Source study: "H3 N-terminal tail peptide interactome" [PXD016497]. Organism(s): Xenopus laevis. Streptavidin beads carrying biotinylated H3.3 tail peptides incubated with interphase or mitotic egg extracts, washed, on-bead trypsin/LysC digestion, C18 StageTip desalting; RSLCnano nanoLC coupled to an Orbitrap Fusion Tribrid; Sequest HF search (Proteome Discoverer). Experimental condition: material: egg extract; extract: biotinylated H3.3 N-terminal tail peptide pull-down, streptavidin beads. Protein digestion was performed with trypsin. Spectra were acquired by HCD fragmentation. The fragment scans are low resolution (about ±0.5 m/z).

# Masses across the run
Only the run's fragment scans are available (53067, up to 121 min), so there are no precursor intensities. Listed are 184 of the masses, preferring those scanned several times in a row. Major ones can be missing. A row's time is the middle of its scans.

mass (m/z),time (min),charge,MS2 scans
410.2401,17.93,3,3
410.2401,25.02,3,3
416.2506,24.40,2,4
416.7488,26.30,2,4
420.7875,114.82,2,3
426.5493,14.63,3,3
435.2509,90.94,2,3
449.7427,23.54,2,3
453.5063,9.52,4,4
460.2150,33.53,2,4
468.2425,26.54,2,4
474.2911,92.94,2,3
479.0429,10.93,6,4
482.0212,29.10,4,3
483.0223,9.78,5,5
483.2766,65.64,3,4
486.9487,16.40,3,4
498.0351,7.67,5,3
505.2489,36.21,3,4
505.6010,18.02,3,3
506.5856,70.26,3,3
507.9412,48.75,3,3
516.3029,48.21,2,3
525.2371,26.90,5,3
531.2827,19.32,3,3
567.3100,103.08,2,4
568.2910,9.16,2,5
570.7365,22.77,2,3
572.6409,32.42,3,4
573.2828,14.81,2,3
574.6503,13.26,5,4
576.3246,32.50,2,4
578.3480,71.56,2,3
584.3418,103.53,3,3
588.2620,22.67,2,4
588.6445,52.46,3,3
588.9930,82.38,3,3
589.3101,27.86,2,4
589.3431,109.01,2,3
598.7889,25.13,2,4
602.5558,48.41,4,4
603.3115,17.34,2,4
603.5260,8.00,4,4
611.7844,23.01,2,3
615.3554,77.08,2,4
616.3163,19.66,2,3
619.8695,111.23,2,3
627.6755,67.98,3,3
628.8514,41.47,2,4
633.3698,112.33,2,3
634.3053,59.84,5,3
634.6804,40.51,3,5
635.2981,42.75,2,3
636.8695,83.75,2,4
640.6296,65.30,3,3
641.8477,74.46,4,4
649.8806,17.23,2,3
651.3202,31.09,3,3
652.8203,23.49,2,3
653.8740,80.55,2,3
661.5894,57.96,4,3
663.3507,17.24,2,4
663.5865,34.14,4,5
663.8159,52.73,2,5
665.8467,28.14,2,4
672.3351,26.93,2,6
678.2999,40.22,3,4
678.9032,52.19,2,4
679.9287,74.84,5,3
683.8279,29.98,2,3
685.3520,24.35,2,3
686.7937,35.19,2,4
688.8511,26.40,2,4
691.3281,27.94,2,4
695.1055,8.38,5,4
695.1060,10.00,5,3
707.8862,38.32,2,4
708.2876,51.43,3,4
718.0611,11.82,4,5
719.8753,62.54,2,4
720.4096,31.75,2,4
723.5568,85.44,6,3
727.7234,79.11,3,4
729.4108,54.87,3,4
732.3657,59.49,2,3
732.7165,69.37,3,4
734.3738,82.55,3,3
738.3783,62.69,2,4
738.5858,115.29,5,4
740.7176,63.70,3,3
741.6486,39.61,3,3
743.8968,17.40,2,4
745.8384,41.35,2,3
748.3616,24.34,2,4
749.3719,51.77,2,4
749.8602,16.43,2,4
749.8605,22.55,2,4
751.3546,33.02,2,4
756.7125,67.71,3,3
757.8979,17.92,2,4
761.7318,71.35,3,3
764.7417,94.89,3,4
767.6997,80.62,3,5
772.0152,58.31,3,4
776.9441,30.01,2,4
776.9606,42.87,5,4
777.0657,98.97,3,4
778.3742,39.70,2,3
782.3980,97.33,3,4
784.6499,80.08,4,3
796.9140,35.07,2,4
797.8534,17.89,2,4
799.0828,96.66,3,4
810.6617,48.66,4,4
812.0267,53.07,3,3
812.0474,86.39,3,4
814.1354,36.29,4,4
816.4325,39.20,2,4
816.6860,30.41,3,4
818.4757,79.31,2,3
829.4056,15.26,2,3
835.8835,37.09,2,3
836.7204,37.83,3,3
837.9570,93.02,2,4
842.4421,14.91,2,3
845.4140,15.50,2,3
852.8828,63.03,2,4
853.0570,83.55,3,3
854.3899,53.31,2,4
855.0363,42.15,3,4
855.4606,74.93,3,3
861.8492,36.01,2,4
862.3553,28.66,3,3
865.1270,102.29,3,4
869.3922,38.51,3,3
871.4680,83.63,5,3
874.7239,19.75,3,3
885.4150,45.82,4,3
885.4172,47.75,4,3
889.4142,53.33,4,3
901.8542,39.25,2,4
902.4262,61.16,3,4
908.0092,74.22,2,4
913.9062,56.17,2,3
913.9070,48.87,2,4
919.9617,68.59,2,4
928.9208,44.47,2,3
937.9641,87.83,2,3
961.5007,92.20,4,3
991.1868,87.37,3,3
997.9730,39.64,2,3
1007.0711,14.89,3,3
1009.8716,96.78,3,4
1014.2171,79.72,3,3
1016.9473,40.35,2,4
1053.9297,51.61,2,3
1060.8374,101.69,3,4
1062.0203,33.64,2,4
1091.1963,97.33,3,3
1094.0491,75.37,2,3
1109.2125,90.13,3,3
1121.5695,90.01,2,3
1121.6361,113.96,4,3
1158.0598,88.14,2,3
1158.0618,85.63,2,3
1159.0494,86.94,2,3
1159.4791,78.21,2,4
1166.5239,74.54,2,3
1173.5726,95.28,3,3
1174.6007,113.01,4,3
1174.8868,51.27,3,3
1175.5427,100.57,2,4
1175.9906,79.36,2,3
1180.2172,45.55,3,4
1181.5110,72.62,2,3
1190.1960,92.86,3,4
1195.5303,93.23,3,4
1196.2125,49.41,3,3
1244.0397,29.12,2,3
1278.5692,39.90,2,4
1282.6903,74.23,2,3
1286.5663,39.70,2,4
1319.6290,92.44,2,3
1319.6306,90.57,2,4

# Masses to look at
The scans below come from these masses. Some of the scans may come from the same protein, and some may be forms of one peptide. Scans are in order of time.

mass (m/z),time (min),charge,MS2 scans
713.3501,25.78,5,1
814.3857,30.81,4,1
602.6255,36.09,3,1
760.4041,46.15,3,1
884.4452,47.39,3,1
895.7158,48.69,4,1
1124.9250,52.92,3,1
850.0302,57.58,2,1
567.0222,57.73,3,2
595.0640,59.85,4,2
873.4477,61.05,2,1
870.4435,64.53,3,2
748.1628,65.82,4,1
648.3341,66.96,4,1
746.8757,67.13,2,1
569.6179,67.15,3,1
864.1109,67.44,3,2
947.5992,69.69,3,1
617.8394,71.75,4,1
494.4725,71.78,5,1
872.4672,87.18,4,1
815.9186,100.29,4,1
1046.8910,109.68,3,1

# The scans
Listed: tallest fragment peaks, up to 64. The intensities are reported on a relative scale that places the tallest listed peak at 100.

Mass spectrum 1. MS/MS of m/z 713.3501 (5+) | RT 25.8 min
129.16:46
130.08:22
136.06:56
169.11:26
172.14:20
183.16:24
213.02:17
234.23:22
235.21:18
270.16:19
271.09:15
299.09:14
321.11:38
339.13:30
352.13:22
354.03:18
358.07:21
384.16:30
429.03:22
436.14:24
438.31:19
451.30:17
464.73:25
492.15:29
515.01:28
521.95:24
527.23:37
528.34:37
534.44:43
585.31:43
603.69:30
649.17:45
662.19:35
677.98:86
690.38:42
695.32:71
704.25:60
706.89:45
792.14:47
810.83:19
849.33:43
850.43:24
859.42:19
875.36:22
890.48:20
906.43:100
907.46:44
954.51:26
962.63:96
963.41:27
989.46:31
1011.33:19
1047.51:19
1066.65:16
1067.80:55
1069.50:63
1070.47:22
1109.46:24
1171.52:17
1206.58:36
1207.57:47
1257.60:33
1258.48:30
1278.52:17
Annotation: 585.31 y(5); 1109.46 y(10); 1206.58 y(11) +P; 792.14 y(15)++; 962.63 y(19)++; 1067.80 y(21)++ +PL; 527.23 b(5); 690.38 b(6) +Y; 875.36 b(8) +GQ; 438.31 b(8)++; 989.46 b(10) +GG; 849.33 b(18)++; 129.16 y(1)-H2O; 136.06 imm(Y)
Peptide: NRNAAYGQGGGPDGNPLGGVQPHAAPGNESHPVLEK [0.90]
Protein: YTH domain-containing family protein (ythdf1.S, A0A974BTF5)

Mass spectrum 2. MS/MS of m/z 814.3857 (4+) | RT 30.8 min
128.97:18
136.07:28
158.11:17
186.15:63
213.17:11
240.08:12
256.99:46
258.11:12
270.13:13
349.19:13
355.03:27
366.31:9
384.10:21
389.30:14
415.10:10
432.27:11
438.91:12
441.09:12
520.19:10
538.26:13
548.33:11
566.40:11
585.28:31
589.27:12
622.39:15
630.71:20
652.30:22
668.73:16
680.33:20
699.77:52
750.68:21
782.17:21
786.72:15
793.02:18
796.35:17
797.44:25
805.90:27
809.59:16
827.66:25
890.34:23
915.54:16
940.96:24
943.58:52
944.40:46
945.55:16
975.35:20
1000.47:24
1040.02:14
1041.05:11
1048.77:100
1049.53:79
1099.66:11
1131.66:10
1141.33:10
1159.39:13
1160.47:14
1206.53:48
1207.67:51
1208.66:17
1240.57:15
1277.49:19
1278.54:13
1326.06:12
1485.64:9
Annotation: 389.30 y(3) +LEK; 585.28 y(5) +PV; 1206.53 y(11); 1277.49 y(12) +A; 1485.64 y(14) +HA; 943.58 y(19)++; 1048.77 y(21)++ +PL; 699.77 y(21)+++; 1240.57 y(25)++; 1326.06 y(28)++ +GGG; 186.15 b(2) +NA; 256.99 b(3) +A; 1159.39 b(13); 240.08 b(3)-NH3; 1141.33 b(13)-H2O; 158.11 a(2); 128.97 y(1)-H2O or b(3)++; 1000.47 y(20)++ or y(31)+++; 136.07 imm(Y); 1278.54 y(12) M+1
Peptide: NAAYGQGGGPDGNPLGGAQSHAAPGNESHPVLEK [0.90]
Protein: a variant or close relative of YTH domain-containing family protein (ythdf1.S, A0A974BTF5)

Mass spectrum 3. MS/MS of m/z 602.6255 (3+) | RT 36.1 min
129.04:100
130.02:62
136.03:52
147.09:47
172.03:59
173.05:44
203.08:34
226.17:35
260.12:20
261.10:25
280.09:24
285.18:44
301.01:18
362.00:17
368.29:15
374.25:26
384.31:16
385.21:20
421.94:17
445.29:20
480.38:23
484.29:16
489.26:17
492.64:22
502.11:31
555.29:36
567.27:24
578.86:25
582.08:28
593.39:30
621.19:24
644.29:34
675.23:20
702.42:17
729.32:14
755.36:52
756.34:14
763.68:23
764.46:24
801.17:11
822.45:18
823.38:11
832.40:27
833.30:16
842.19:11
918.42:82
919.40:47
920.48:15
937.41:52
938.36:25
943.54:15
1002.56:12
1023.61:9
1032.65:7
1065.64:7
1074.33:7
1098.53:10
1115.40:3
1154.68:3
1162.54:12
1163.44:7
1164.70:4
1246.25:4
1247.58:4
Annotation: 147.09 y(1) +K; 260.12 y(2) +L; 374.25 y(3) +N; 675.23 y(5) +DW; 822.45 y(6) +F; 937.41 y(7) +D; 1065.64 y(8) +K; 1162.54 y(9) +P; 582.08 y(9)++; 763.68 y(12)++ +SYN; 832.40 y(13)++ +H; 555.29 y(13)+++; 280.09 b(3) +AAH; 644.29 b(6) +SYN; 492.64 b(9)++ +PKD; 129.04 y(1)-H2O; 136.03 imm(Y); 823.38 y(6) M+1; 938.36 y(7) M+1; 1163.44 y(9) M+1
Peptide: AAHSYNPKDFDWNLK [0.99]
Protein: a variant or close relative of YTH domain-containing family protein (ythdf1.S, A0A974BTF5)

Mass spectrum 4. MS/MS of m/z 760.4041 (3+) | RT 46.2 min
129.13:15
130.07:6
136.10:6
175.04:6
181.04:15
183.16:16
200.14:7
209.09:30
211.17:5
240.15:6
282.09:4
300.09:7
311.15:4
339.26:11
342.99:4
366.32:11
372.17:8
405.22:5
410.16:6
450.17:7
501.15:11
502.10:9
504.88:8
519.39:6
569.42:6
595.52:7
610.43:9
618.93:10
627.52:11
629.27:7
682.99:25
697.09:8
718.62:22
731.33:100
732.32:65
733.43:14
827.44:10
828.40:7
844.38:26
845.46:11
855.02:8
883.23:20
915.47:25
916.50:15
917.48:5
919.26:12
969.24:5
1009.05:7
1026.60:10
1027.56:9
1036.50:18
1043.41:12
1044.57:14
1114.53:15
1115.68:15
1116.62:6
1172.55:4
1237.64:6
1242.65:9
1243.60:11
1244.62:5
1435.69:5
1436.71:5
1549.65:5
Annotation: 175.04 y(1) +R; 450.17 y(4) +MSG; 282.09 y(5)++ +I; 731.33 y(7) +PA; 366.32 y(7)++; 844.38 y(8) +I; 915.47 y(9) +A; 1043.41 y(10) +Q; 1114.53 y(11) +A; 1242.65 y(12) +Q; 1036.50 y(19)++; 209.09 b(2) +HA; 372.17 b(3) +Y; 501.15 b(4) +E; 629.27 b(5) +K; 519.39 b(9)++; 618.93 b(11)++ +QA; 682.99 b(12)++ +Q; 1435.69 b(13) +A; 181.04 a(2); 718.62 b(13)++ or y(14)-NH3++; 827.44 b(7) or y(8)-NH3; 136.10 imm(Y); 845.46 y(8) M+1; 916.50 y(9) M+1; 1436.71 b(13) M+1
Peptide: HAYEKPTPIQAQAIPAIMSGR [0.99]
Protein: Probable ATP-dependent RNA helicase DDX46 (ddx46.L, A0A8J0UNW0)

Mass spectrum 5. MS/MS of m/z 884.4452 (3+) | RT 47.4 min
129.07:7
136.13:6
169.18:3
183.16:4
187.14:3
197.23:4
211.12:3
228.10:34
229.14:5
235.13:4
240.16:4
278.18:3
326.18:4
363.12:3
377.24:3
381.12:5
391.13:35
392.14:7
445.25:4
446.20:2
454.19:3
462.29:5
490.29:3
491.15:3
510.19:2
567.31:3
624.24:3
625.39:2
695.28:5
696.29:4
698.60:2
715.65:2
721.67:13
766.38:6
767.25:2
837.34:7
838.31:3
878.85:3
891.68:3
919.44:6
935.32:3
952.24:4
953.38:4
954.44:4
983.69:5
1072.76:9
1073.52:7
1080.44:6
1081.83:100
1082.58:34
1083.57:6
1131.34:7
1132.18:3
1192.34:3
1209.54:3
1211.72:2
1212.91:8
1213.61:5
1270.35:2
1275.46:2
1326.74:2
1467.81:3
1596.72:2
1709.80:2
Annotation: 381.12 y(3) +SFK; 510.19 y(4) +E; 624.24 y(5) +N; 695.28 y(6) +A; 766.38 y(7) +A; 837.34 y(8) +A; 952.24 y(9) +D; 1080.44 y(10) +Q; 919.44 y(16)++; 1081.83 y(19)++ +PVE; 721.67 y(19)+++; 228.10 b(2) +LN; 391.13 b(3) +Y; 490.29 b(4) +V; 129.07 y(1)-H2O; 935.32 y(9)-NH3; 1072.76 y(19)-H2O++; 211.12 b(2)-NH3; 136.13 imm(Y); 392.14 b(3) M+1; 767.25 y(7) M+1; 838.31 y(8) M+1
Peptide: LNYVPVEKLEEEKQDAAANESFK [0.99]
Protein: Probable ATP-dependent RNA helicase DDX46 (ddx46.L, A0A8J0UNW0)

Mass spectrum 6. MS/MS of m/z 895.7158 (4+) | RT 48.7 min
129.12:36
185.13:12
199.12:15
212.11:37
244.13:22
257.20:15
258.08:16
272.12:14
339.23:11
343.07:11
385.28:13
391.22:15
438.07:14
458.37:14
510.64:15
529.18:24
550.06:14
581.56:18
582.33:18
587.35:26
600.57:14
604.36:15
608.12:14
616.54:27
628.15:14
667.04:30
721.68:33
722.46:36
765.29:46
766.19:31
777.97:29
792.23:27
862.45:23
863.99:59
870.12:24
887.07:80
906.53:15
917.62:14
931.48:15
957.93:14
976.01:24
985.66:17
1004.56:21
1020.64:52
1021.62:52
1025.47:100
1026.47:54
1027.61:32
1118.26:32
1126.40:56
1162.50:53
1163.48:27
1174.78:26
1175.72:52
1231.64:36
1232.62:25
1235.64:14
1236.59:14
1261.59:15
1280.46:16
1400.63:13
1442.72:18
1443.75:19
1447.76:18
Annotation: 587.35 y(5); 1442.72 y(13); 1280.46 y(24)++; 257.20 b(2) +KK; 906.53 b(8); 510.64 b(9)++ +N; 1231.64 b(11) +PN; 616.54 b(11)++; 1118.26 b(21)++; 258.08 y(2)-NH3; 385.28 y(3)-H2O; 129.12 y(1)-H2O or b(2)++; 1020.64 b(9) or b(20)-H3PO4++; 1126.40 y(21)++ or y(22)-H3PO4++; 1232.62 b(11) M+1; 1443.75 y(13) M+1
Peptide: KKPTPIQLNPNPEGTAVNGT[Phospho]PTAETNLEALQKK [0.70]; KKPTPIQLNPNPEGT[Phospho]AVNGTPTAETNLEALQKK [0.05]
Same sequence; the site is what is uncertain.
Protein: Dual specificity mitogen-activated protein kinase kinase 1 (map2k1, Q05116), if the peptide is right

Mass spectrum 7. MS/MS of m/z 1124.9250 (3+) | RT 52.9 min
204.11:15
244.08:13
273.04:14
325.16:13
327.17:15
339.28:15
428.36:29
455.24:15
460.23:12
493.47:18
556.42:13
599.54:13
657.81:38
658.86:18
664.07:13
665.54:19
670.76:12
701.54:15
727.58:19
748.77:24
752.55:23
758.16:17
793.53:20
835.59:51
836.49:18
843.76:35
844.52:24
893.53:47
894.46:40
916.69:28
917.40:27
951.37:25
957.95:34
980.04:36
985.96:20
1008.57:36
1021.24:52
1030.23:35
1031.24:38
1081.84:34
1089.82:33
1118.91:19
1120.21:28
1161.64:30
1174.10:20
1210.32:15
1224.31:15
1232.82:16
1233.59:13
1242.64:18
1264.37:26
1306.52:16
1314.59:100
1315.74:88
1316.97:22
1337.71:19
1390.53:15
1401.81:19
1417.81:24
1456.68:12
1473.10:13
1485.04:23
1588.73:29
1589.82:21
Annotation: 701.54 y(6); 1314.59 y(12); 657.81 y(12)++; 843.76 y(16)++; 957.95 y(19)++ +GTA; 455.24 b(4); 793.53 b(7) +PIQ; 1232.82 b(11); 951.37 b(18)++; 1030.23 b(20)++ +GT; 835.59 b(16)-H2O++; 1120.21 b(22)-H2O++; 1588.73 a(15); 665.54 b(12)++ or b(6); 1021.24 b(20)-H2O++ or b(9); 1315.74 y(12) M+1
Peptide: KKPTPIQLN[Deamidated]PNPEGTAVNGTPTAETNLEALQK [0.55]; KKPTPIQ[Deamidated]LNPNPEGTAVNGTPTAETNLEALQK [0.20]; KKPTPIQLNPN[Deamidated]PEGTAVNGTPTAETNLEALQK [0.10]
Same sequence; the site is what is uncertain.
Protein: Dual specificity mitogen-activated protein kinase kinase 1 (map2k1, Q05116), if the peptide is right

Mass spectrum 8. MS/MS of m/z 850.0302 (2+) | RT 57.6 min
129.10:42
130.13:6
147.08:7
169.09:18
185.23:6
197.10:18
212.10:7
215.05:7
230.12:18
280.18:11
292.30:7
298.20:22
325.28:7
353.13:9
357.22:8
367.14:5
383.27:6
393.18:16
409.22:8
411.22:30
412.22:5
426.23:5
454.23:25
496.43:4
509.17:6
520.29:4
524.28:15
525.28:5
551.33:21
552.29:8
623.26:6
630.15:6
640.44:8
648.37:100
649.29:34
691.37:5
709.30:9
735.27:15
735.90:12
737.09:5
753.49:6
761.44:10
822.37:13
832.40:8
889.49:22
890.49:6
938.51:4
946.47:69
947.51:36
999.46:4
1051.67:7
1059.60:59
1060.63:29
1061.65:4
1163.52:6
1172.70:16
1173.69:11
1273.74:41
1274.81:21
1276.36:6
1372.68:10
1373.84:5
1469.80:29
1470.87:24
Annotation: 147.08 y(1) +K; 357.22 y(3) +PI; 454.23 y(4) +P; 551.33 y(5) +P; 648.37 y(6) +P; 761.44 y(7) +L; 832.40 y(8) +A; 889.49 y(9) +G; 946.47 y(10) +G; 1059.60 y(11) +I; 1172.70 y(12) +I; 1273.74 y(13) +T; 1372.68 y(14) +V; 1469.80 y(15) +P; 735.90 y(15)++; 230.12 b(2) +TK; 426.23 b(4) +PV; 640.44 b(6) +TI; 753.49 b(7) +I; 938.51 b(10) +GGA; 1051.67 b(11) +L; 129.10 y(1)-H2O; 212.10 b(2)-H2O; 409.22 b(4)-NH3; 509.17 b(5)-H2O; 623.26 b(6)-NH3; 552.29 y(5) M+1; 649.29 y(6) M+1; 890.49 y(9) M+1; 947.51 y(10) M+1; 1060.63 y(11) M+1; 1173.69 y(12) M+1; 1274.81 y(13) M+1; 1373.84 y(14) M+1; 1470.87 y(15) M+1
Peptide: TKPVTIIGGALPPPPIK [0.99]
Protein: YTH domain-containing family protein (ythdf1.S, A0A974BTF5)

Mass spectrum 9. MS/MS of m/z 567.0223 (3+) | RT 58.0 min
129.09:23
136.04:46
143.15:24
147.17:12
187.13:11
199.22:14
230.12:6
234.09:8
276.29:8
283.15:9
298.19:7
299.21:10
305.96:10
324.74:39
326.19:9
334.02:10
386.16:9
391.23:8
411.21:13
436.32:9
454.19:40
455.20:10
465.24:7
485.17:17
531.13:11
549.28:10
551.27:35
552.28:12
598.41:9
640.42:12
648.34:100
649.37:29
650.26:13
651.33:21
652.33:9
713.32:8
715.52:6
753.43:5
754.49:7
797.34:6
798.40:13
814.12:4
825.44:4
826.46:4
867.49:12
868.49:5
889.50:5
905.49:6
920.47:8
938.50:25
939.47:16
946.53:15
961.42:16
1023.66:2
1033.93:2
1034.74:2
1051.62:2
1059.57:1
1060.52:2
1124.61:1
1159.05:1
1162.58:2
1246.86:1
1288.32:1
The same neutral mass as scan 8, in a different charge state and at about the same time. Recurring here: scan 8's b(11), y(1), y(4), y(5), y(6), y(9), y(10) and y(11).
Annotation: 147.17 y(1) +K; 454.19 y(4) +PPI; 551.27 y(5) +P; 276.29 y(5)++; 648.34 y(6) +P; 324.74 y(6)++; 889.50 y(9) +GAL; 946.53 y(10) +G; 1059.57 y(11) +I; 230.12 b(2) +TK; 640.42 b(6); 753.43 b(7) +I; 867.49 b(9) +GG; 938.50 b(10) +A; 1051.62 b(11) +L; 129.09 y(1)-H2O; 920.47 b(10)-H2O; 299.21 a(3); 436.32 y(4)-H2O or y(9)-H2O++; 455.20 y(4) M+1; 552.28 y(5) M+1; 649.37 y(6) M+1; 868.49 b(9) M+1; 939.47 b(10) M+1
Peptide: TKPVTIIGGALPPPPIK [0.99]
Protein: YTH domain-containing family protein (ythdf1.S, A0A974BTF5)

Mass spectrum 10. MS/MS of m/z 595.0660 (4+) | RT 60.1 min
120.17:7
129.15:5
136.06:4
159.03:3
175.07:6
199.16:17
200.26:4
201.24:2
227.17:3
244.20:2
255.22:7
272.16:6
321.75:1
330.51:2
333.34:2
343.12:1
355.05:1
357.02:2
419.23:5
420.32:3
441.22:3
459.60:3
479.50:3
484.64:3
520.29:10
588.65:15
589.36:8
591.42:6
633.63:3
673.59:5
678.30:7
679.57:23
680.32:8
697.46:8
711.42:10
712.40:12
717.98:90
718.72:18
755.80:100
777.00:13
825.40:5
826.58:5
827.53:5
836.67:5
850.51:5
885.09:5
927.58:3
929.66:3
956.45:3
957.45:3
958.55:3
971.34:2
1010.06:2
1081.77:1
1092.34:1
Annotation: 175.07 y(1) +R; 272.16 y(2) +P; 419.23 y(3) +F; 520.29 y(4) +T; 591.42 y(5) +A; 678.30 y(6) +S; 825.40 y(7) +F; 956.45 y(8) +M; 679.57 y(17)+++; 717.98 y(18)+++ +D; 755.80 y(19)+++ +I; 227.17 b(2) +II; 711.42 b(12)++; 777.00 b(13)++ +M; 850.51 b(14)++ +F; 929.66 b(16)++ +SA; 255.22 y(2)-NH3; 885.09 b(15)-H2O++; 199.16 a(2); 697.46 a(6); 120.17 imm(F)
Peptide: IIDNIRPDRQTVMFSATFPR [0.99]
Protein: Probable ATP-dependent RNA helicase DDX46 (ddx46.L, A0A8J0UNW0)

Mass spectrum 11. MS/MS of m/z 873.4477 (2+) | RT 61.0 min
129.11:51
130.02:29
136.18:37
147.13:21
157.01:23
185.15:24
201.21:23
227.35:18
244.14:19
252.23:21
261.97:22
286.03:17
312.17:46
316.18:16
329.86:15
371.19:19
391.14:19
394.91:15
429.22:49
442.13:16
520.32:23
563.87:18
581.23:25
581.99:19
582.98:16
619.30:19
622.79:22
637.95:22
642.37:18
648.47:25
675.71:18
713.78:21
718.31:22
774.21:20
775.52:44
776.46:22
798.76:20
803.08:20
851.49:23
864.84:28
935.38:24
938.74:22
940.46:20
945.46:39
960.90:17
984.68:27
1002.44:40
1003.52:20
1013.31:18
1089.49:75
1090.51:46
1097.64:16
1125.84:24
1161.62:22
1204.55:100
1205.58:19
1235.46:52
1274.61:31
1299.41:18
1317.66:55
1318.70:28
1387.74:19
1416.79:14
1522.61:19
Annotation: 391.14 y(3) +ESR; 520.32 y(4) +E; 619.30 y(5) +V; 718.31 y(6) +V; 775.52 y(7) +G; 945.46 y(9) +GI; 1002.44 y(10) +G; 1089.49 y(11) +S; 1204.55 y(12) +D; 1317.66 y(13) +L; 1416.79 y(14) +V; 201.21 b(2) +IS; 429.22 b(4) +EV; 157.01 y(1)-H2O; 244.14 y(2)-H2O; 312.17 b(3)-H2O; 776.46 y(7) M+1; 1003.52 y(10) M+1; 1090.51 y(11) M+1; 1205.58 y(12) M+1; 1318.70 y(13) M+1
Peptide: ISEVLDSGGIGVVEESR [0.99]
Protein: Prostaglandin reductase 2 (ptgr2.S, Q5HZQ6)

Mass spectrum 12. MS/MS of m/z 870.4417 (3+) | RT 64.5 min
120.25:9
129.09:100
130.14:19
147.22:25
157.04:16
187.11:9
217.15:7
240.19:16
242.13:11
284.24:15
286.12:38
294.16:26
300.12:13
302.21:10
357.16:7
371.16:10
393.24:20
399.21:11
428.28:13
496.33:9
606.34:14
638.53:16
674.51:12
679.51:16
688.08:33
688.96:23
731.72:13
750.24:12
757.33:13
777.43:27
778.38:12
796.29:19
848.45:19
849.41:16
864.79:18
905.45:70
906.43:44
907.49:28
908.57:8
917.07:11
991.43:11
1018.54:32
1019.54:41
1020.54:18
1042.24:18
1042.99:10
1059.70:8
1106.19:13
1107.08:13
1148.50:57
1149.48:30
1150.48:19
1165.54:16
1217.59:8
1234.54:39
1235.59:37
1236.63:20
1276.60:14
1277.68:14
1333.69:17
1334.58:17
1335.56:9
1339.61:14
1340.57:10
Annotation: 147.22 y(1) +K; 294.16 y(2) +F; 393.24 y(3) +V; 606.34 y(6) +GGV; 777.43 y(8) +GN; 848.45 y(9) +A; 905.45 y(10) +G; 1018.54 y(11) +L; 1234.54 y(13) +SE; 1333.69 y(14) +V; 1042.24 y(20)++; 1106.19 y(21)++ +K; 157.04 b(2) +VG; 286.12 b(3) +E; 399.21 b(4) +L; 757.33 b(7) +KDD; 1019.54 b(9) +DF; 1148.50 b(10) +E; 1276.60 b(11) +K; 917.07 b(17)++; 1059.70 b(21)++; 1217.59 y(13)-NH3; 679.51 b(12)-H2O++; 991.43 a(9); 129.09 a(2) or y(1)-H2O; 688.08 b(12)++ or b(20)+++; 796.29 b(14)++ or y(16)++; 864.79 p-H2O+++; 778.38 y(8) M+1; 906.43 y(10) M+1; 1020.54 b(9) M+1; 1149.48 b(10) M+1; 1235.59 y(13) M+1; 1277.68 b(11) M+1; 1334.58 y(14) M+1
Peptide: VGELKDDDFEKVSELGAGNGGVVFK [0.99]
Protein: Dual specificity mitogen-activated protein kinase kinase 1 (map2k1, Q05116)

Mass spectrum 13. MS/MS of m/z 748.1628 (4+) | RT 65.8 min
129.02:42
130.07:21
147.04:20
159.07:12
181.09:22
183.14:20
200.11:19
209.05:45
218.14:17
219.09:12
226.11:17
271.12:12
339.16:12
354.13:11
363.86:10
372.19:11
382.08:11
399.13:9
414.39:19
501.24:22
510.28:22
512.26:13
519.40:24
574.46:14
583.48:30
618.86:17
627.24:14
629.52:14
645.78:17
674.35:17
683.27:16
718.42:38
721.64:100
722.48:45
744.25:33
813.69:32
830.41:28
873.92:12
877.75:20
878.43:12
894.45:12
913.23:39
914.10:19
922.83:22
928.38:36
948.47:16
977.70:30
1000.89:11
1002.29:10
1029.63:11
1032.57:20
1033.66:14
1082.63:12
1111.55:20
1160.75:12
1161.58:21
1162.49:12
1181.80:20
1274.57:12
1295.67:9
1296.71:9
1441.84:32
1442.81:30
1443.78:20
Against scan 4, this peptide measures about 710.43 Da heavier. Shared peaks include scan 4's b(2), b(3) and b(11)++. Shifted by that mass, divided by the ion's charge: that scan's y(4) to 1160.75 (y(11) here), y(7) to 1441.84 (y(14) here), y(7)++ to 721.64 (y(14)++ here).
Annotation: 147.04 y(1) +K; 218.14 y(2) +A; 1029.63 y(10); 1160.75 y(11) +M; 1441.84 y(14) +PAI; 721.64 y(14)++; 813.69 y(16)++ +AI; 877.75 y(17)++ +Q; 913.23 y(18)++ +A; 209.05 b(2) +HA; 372.19 b(3) +Y; 363.86 b(6)++ +EKP; 414.39 b(7)++ +T; 583.48 b(10)++ +PIQ; 618.86 b(11)++ +A; 718.42 b(13)++ +QA; 129.02 y(1)-H2O; 200.11 y(2)-H2O; 354.13 b(3)-H2O; 181.09 a(2); 501.24 y(5) or b(4); 519.40 b(9)++ or y(15)+++; 1442.81 y(14) M+1
Peptide: HAYEKPTPIQAQAIPAIMSGRDLIGIAK [0.99]
Protein: Probable ATP-dependent RNA helicase DDX46 (ddx46.L, A0A8J0UNW0)

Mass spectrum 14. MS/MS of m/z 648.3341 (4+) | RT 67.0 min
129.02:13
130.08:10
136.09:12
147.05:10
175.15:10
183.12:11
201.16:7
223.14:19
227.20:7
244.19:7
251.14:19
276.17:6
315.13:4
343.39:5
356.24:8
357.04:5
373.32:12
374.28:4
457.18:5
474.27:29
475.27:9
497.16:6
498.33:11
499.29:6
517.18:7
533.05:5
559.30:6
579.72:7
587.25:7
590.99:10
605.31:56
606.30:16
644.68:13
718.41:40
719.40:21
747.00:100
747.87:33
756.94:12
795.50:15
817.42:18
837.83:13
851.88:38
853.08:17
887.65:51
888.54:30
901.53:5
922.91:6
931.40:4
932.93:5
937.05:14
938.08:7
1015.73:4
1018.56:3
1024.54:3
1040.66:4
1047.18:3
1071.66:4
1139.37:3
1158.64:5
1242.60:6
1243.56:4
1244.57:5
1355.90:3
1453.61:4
Annotation: 175.15 y(1) +R; 276.17 y(2) +T; 373.32 y(3) +P; 474.27 y(4) +T; 605.31 y(5) +M; 718.41 y(6) +I; 817.42 y(7) +V; 888.54 y(8) +A; 251.14 b(2) +HI; 497.16 b(4) +MD; 747.00 b(13)++; 498.33 b(13)+++; 795.50 b(14)++ +P; 851.88 b(15)++ +I; 887.65 b(16)++ +A; 937.05 b(17)++ +V; 356.24 y(3)-NH3; 457.18 y(4)-NH3; 587.25 y(5)-H2O; 223.14 a(2); 374.28 y(3) M+1; 475.27 y(4) M+1; 606.30 y(5) M+1; 719.40 y(6) M+1
Peptide: HIMDQRPLEEGEGPIAVIMTPTR [0.99]
Protein: Probable ATP-dependent RNA helicase DDX46 (ddx46.L, A0A8J0UNW0)

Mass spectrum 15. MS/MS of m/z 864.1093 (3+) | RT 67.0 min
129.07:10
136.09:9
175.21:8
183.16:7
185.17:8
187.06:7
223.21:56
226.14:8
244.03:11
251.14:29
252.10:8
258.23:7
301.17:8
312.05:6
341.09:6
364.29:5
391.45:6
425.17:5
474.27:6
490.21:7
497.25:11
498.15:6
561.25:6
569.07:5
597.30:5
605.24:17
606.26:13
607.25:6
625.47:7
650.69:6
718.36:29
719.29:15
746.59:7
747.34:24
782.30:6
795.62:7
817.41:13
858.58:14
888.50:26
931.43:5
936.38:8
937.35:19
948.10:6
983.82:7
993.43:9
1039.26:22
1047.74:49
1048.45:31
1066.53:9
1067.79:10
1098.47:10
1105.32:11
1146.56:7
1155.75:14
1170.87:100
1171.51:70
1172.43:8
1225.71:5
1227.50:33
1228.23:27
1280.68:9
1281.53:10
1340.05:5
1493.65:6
The same neutral mass as scan 14, at another charge and at about the same time. Recurring here: that scan's b(14)++, b(17)++, y(1), y(4), y(5), y(6), y(7) and y(8).
Annotation: 175.21 y(1) +R; 187.06 y(3)++ +PT; 474.27 y(4) +T; 605.24 y(5) +M; 718.36 y(6) +I; 817.41 y(7) +V; 888.50 y(8) +A; 1155.75 y(11) +GPI; 1047.74 y(19)++; 1105.32 y(20)++ +D; 1170.87 y(21)++ +M; 1227.50 y(22)++ +I; 251.14 b(2) +HI; 497.25 b(4) +MD; 747.34 b(13)++; 795.62 b(14)++ +P; 937.35 b(17)++ +IAV; 993.43 b(18)++ +I; 258.23 y(2)-H2O; 364.29 b(3)-H2O; 223.21 a(2); 597.30 a(5); 719.29 y(6) M+1
Peptide: HIMDQRPLEEGEGPIAVIMTPTR [0.99]
Protein: Probable ATP-dependent RNA helicase DDX46 (ddx46.L, A0A8J0UNW0)

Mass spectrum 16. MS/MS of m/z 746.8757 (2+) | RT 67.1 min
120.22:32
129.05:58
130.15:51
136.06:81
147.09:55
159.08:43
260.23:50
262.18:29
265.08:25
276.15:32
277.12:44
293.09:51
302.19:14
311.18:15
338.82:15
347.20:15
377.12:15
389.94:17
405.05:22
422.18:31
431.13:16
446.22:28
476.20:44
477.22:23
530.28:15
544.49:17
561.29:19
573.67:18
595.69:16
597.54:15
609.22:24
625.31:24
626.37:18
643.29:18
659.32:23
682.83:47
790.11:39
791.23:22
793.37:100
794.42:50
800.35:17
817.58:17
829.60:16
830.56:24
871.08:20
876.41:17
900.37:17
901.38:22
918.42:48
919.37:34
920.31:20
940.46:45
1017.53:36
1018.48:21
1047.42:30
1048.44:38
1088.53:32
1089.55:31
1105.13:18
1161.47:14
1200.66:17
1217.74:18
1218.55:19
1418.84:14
Annotation: 147.09 y(1) +K; 260.23 y(2) +L; 446.22 y(3) +W; 561.29 y(4) +D; 918.42 y(7) +KND; 1017.53 y(8) +V; 1088.53 y(9) +A; 1217.74 y(10) +E; 682.83 y(11)++ +F; 129.05 b(2) +GA; 276.15 b(3) +F; 405.05 b(4) +E; 476.20 b(5) +A; 1047.42 b(10); 659.32 y(5)-NH3; 900.37 y(7)-H2O; 901.38 y(7)-NH3; 1200.66 y(10)-NH3; 800.35 b(8)-NH3; 377.12 a(4); 120.22 imm(F); 159.08 imm(W); 919.37 y(7) M+1; 1018.48 y(8) M+1
Peptide: GAFEAVKNDDWLK [0.99]
Protein: Malate dehydrogenase, cytoplasmic (mdh1, Q6PAB3)

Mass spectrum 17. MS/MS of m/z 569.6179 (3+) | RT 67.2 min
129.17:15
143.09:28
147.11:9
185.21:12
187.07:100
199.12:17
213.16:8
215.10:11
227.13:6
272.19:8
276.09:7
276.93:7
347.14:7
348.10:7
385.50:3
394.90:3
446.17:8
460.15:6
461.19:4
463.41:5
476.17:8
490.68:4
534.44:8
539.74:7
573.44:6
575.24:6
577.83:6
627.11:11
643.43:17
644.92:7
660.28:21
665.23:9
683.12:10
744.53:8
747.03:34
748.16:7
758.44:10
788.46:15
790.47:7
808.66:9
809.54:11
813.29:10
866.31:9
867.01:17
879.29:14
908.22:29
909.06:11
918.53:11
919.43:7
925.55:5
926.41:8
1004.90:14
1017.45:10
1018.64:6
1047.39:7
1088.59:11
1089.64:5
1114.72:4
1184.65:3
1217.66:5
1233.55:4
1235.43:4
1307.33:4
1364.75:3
Relative to scan 16, the neutral mass is about 214.10 Da heavier. The peaks in common include that scan's y(1), y(3), y(7), y(8), y(9), y(10) and y(11)++.
Annotation: 147.11 y(1) +K; 446.17 y(3) +WL; 790.47 y(6) +NDD; 918.53 y(7) +K; 1017.45 y(8) +V; 1088.59 y(9) +A; 1217.66 y(10) +E; 1364.75 y(11) +F; 683.12 y(11)++; 747.03 y(13)++ +GA; 215.10 b(2) +DV; 272.19 b(3) +G; 129.17 y(1)-H2O; 187.07 a(2); 919.43 y(7) M+1; 1018.64 y(8) M+1; 1089.64 y(9) M+1
Peptide: DVGAFEAVKNDDWLK [0.99]
Protein: Malate dehydrogenase, cytoplasmic (mdh1, Q6PAB3)

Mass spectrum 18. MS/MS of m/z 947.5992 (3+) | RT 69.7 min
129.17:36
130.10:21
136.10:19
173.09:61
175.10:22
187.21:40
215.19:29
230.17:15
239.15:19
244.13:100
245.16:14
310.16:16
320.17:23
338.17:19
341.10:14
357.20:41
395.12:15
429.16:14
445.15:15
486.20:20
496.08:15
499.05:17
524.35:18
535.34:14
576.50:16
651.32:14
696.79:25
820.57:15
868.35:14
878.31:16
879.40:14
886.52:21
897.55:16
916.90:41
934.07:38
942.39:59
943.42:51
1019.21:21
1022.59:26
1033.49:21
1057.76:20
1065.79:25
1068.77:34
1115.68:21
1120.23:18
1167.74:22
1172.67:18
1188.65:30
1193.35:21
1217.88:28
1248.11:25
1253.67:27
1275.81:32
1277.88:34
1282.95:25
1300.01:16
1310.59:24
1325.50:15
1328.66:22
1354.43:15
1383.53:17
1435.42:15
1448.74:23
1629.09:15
Annotation: no assignments
Peptide: no peptide assigned

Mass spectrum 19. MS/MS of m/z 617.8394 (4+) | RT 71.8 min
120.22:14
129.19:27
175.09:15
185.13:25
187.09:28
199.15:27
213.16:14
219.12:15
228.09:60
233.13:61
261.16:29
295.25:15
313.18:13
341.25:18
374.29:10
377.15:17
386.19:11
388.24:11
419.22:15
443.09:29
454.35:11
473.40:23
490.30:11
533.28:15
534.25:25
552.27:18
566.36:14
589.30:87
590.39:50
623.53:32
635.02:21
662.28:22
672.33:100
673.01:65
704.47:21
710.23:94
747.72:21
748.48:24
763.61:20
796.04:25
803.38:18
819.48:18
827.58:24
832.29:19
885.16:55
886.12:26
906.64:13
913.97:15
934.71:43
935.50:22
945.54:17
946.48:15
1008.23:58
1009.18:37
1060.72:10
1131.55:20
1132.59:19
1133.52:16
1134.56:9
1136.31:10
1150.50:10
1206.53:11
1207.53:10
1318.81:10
Annotation: 175.09 y(1) +R; 419.22 y(3) +LM; 534.25 y(4) +D; 662.28 y(5) +K; 388.24 y(6)++ +L; 945.54 y(8) +GL; 473.40 y(8)++; 1060.72 y(9) +D; 1131.55 y(10) +A; 566.36 y(10)++; 635.02 y(11)++ +H; 763.61 y(13)++ +QE; 827.58 y(14)++ +K; 552.27 y(14)+++; 885.16 y(15)++ +D; 934.71 y(16)++ +V; 623.53 y(16)+++; 1008.23 y(17)++ +F; 710.23 y(18)+++ +I; 1206.53 y(21)++ +AVI; 129.19 b(2) +GA; 228.09 b(3) +V; 341.25 b(4) +I; 454.35 b(5) +I; 313.18 a(4); 120.22 imm(F)
Peptide: GAVIIFVDKQEHADGLLKDLMR [0.99]
Protein: Probable ATP-dependent RNA helicase DDX46 (ddx46.L, A0A8J0UNW0)

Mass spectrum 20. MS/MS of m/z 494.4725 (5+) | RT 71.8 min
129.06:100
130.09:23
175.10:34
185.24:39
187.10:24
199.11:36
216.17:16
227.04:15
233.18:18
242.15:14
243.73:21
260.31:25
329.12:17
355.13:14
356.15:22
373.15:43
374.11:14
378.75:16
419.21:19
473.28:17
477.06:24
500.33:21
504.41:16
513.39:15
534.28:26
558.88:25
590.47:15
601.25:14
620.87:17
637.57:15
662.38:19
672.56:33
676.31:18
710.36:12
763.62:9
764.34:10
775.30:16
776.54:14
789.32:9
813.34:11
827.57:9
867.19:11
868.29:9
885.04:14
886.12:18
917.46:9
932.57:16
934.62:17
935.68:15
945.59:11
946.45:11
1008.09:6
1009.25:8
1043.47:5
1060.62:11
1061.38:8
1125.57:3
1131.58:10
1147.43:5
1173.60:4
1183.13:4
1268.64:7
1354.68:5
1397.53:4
The same neutral mass as scan 19, in a different charge state and at about the same time. The peaks in common include that scan's y(9), y(10), y(13)++, y(14)++, y(15)++, y(16)++, y(17)++ and y(18)+++.
Annotation: 175.10 y(1) +R; 419.21 y(3) +LM; 534.28 y(4) +D; 662.38 y(5) +K; 945.59 y(8) +GLL; 473.28 y(8)++; 1060.62 y(9) +D; 1131.58 y(10) +A; 1268.64 y(11) +H; 1397.53 y(12) +E; 763.62 y(13)++ +Q; 827.57 y(14)++ +K; 885.04 y(15)++ +D; 590.47 y(15)+++; 934.62 y(16)++ +V; 1008.09 y(17)++ +F; 672.56 y(17)+++; 710.36 y(18)+++ +I; 129.06 b(2) +GA; 1147.43 b(21)++; 601.25 b(6) or b(11)++
Peptide: GAVIIFVDKQEHADGLLKDLMR [0.99]
Protein: Probable ATP-dependent RNA helicase DDX46 (ddx46.L, A0A8J0UNW0)

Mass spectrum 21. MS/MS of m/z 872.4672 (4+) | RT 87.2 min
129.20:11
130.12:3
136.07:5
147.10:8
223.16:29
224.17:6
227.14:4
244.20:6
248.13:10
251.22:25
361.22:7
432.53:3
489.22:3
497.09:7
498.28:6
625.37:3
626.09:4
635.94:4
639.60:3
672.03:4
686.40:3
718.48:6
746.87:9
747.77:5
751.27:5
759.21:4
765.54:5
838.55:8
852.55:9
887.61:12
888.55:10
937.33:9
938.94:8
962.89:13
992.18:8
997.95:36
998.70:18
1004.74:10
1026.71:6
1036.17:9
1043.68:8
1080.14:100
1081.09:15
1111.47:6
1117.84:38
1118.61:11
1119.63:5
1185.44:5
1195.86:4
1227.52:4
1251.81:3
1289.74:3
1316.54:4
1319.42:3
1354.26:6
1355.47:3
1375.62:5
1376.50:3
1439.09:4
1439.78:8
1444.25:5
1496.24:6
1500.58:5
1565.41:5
Against scan 14, the neutral mass is about 896.53 Da heavier. The peaks in common include scan 14's b(2), b(4), b(16)++ and b(17)++.
Annotation: 147.10 y(1) +K; 248.13 y(2) +T; 361.22 y(3) +I; 489.22 y(4) +Q; 1026.71 y(19)++; 1036.17 y(28)+++; 251.22 b(2) +HI; 497.09 b(4) +MD; 718.48 b(12)++; 887.61 b(16)++; 937.33 b(17)++ +V; 938.94 b(25)+++; 962.89 b(26)+++ +A; 129.20 y(1)-H2O; 1251.81 y(11)-H2O; 223.16 a(2); 746.87 b(13)++ or y(21)+++; 997.95 y(18)++ or y(27)+++
Peptide: HIMDQRPLEEGEGPIAVIMTPTRELALQITK [0.99]
Protein: Probable ATP-dependent RNA helicase DDX46 (ddx46.L, A0A8J0UNW0)

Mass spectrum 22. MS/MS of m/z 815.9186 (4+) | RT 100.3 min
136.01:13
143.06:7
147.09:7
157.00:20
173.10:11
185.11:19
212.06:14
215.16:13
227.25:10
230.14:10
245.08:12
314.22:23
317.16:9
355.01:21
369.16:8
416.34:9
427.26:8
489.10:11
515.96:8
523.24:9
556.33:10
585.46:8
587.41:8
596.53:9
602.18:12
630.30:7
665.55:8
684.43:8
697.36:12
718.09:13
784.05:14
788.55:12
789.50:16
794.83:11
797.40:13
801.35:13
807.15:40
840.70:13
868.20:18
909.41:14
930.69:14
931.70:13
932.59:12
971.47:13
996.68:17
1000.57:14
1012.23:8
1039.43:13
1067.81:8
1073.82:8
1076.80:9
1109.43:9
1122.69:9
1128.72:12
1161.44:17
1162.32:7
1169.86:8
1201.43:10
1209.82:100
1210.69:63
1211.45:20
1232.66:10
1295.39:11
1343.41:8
Annotation: 147.09 y(1) +K; 788.55 y(7); 523.24 y(9)++ +KE; 868.20 y(14)++; 996.68 y(16)++ +EQ; 1161.44 y(19)++ +SEL; 1209.82 y(20)++ +P; 807.15 y(20)+++; 185.11 b(2) +AL; 314.22 b(3) +E; 427.26 b(4) +L; 157.00 a(2)
Peptide: ALELSGTAVPSELEQLWNEFKEQQKAEGK via the M+1 peak [0.90]
Protein: Probable ATP-dependent RNA helicase DDX46 (ddx46.L, A0A8J0UNW0)

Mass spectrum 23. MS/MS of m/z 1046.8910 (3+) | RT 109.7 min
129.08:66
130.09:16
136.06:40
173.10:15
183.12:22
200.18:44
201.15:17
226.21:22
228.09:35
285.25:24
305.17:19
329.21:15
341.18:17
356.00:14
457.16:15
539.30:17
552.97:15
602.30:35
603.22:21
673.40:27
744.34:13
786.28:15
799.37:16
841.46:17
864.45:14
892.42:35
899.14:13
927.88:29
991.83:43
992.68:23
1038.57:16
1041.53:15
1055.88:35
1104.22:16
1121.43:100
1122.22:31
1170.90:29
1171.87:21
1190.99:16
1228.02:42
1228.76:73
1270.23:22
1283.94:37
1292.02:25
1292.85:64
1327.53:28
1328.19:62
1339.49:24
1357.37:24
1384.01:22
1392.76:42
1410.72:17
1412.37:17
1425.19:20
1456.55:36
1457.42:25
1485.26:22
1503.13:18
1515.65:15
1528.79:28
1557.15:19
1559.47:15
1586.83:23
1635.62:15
Annotation: 305.17 y(3) +SAK; 602.30 y(6) +PTV; 673.40 y(7) +A; 841.46 y(17)++; 892.42 y(18)++ +T; 927.88 y(19)++ +A; 991.83 y(20)++ +Q; 1055.88 y(21)++ +Q; 1121.43 y(22)++ +M; 1170.90 y(23)++ +V; 1228.02 y(24)++ +D; 1292.02 y(25)++ +Q; 1328.19 y(26)++ +A; 1456.55 y(29)++ +GAE; 228.09 b(2) +NL; 285.25 b(3) +G; 356.00 b(4) +A; 799.37 b(8); 1041.53 b(20)++; 129.08 y(1)-H2O; 539.30 b(6)-NH3; 1339.49 b(13)-NH3; 457.16 a(5); 200.18 a(2) or y(2)-H2O; 786.28 b(15)++ or y(8); 1384.01 y(14) or y(27)-NH3++
Peptide: NLGAEAQDVMQQATNAILRGGTILAPTVSAK [0.99]
Protein: Probable ATP-dependent RNA helicase DDX46 (ddx46.L, A0A8J0UNW0)

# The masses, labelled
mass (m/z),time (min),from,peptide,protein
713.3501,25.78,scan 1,NRNAAYGQGGGPDGNPLGGVQPHAAPGNESHPVLEK,ythdf1.S
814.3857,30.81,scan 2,NAAYGQGGGPDGNPLGGAQSHAAPGNESHPVLEK,a variant or close relative of ythdf1.S
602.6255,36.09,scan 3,AAHSYNPKDFDWNLK,a variant or close relative of ythdf1.S
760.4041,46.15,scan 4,HAYEKPTPIQAQAIPAIMSGR,ddx46.L
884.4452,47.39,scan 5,LNYVPVEKLEEEKQDAAANESFK,ddx46.L
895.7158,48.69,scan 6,KKPTPIQLNPNPEGTAVNGT[Phospho]PTAETNLEALQKK (uncertain),"map2k1, if the peptide is right"
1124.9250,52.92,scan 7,KKPTPIQLN[Deamidated]PNPEGTAVNGTPTAETNLEALQK (uncertain),"map2k1, if the peptide is right"
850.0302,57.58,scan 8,TKPVTIIGGALPPPPIK,ythdf1.S
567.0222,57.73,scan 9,TKPVTIIGGALPPPPIK,ythdf1.S
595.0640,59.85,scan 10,IIDNIRPDRQTVMFSATFPR,ddx46.L
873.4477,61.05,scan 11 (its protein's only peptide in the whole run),ISEVLDSGGIGVVEESR,ptgr2.S (rests on one peptide)
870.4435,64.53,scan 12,VGELKDDDFEKVSELGAGNGGVVFK,map2k1
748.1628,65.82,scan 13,HAYEKPTPIQAQAIPAIMSGRDLIGIAK,ddx46.L
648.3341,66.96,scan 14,HIMDQRPLEEGEGPIAVIMTPTR,ddx46.L
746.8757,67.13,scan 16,GAFEAVKNDDWLK,mdh1
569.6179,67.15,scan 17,DVGAFEAVKNDDWLK,mdh1
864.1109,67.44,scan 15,HIMDQRPLEEGEGPIAVIMTPTR,ddx46.L
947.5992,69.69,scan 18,no label,-
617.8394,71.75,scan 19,GAVIIFVDKQEHADGLLKDLMR,ddx46.L
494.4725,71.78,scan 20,GAVIIFVDKQEHADGLLKDLMR,ddx46.L
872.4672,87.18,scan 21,HIMDQRPLEEGEGPIAVIMTPTRELALQITK,ddx46.L
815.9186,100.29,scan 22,ALELSGTAVPSELEQLWNEFKEQQKAEGK via the M+1 peak,ddx46.L
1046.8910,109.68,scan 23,NLGAEAQDVMQQATNAILRGGTILAPTVSAK,ddx46.L

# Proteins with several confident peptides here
- Scans 1, 2, 3, 8 and 9: 4 peptides of YTH domain-containing family protein (ythdf1.S, A0A974BTF5) or of its close relatives.
- Scans 4, 5, 10, 13, 14, 15, 19, 20, 21, 22 and 23: 9 peptides of Probable ATP-dependent RNA helicase DDX46 (ddx46.L, A0A8J0UNW0). These scans cover residues 389-416, 432-462, 545-564, 619-640, 736-764, 882-912 and 926-948 of its 1049 residues.
- Scans 16 and 17: 2 peptides of Malate dehydrogenase, cytoplasmic (mdh1, Q6PAB3). These scans cover residues 206-220 of its 334 residues.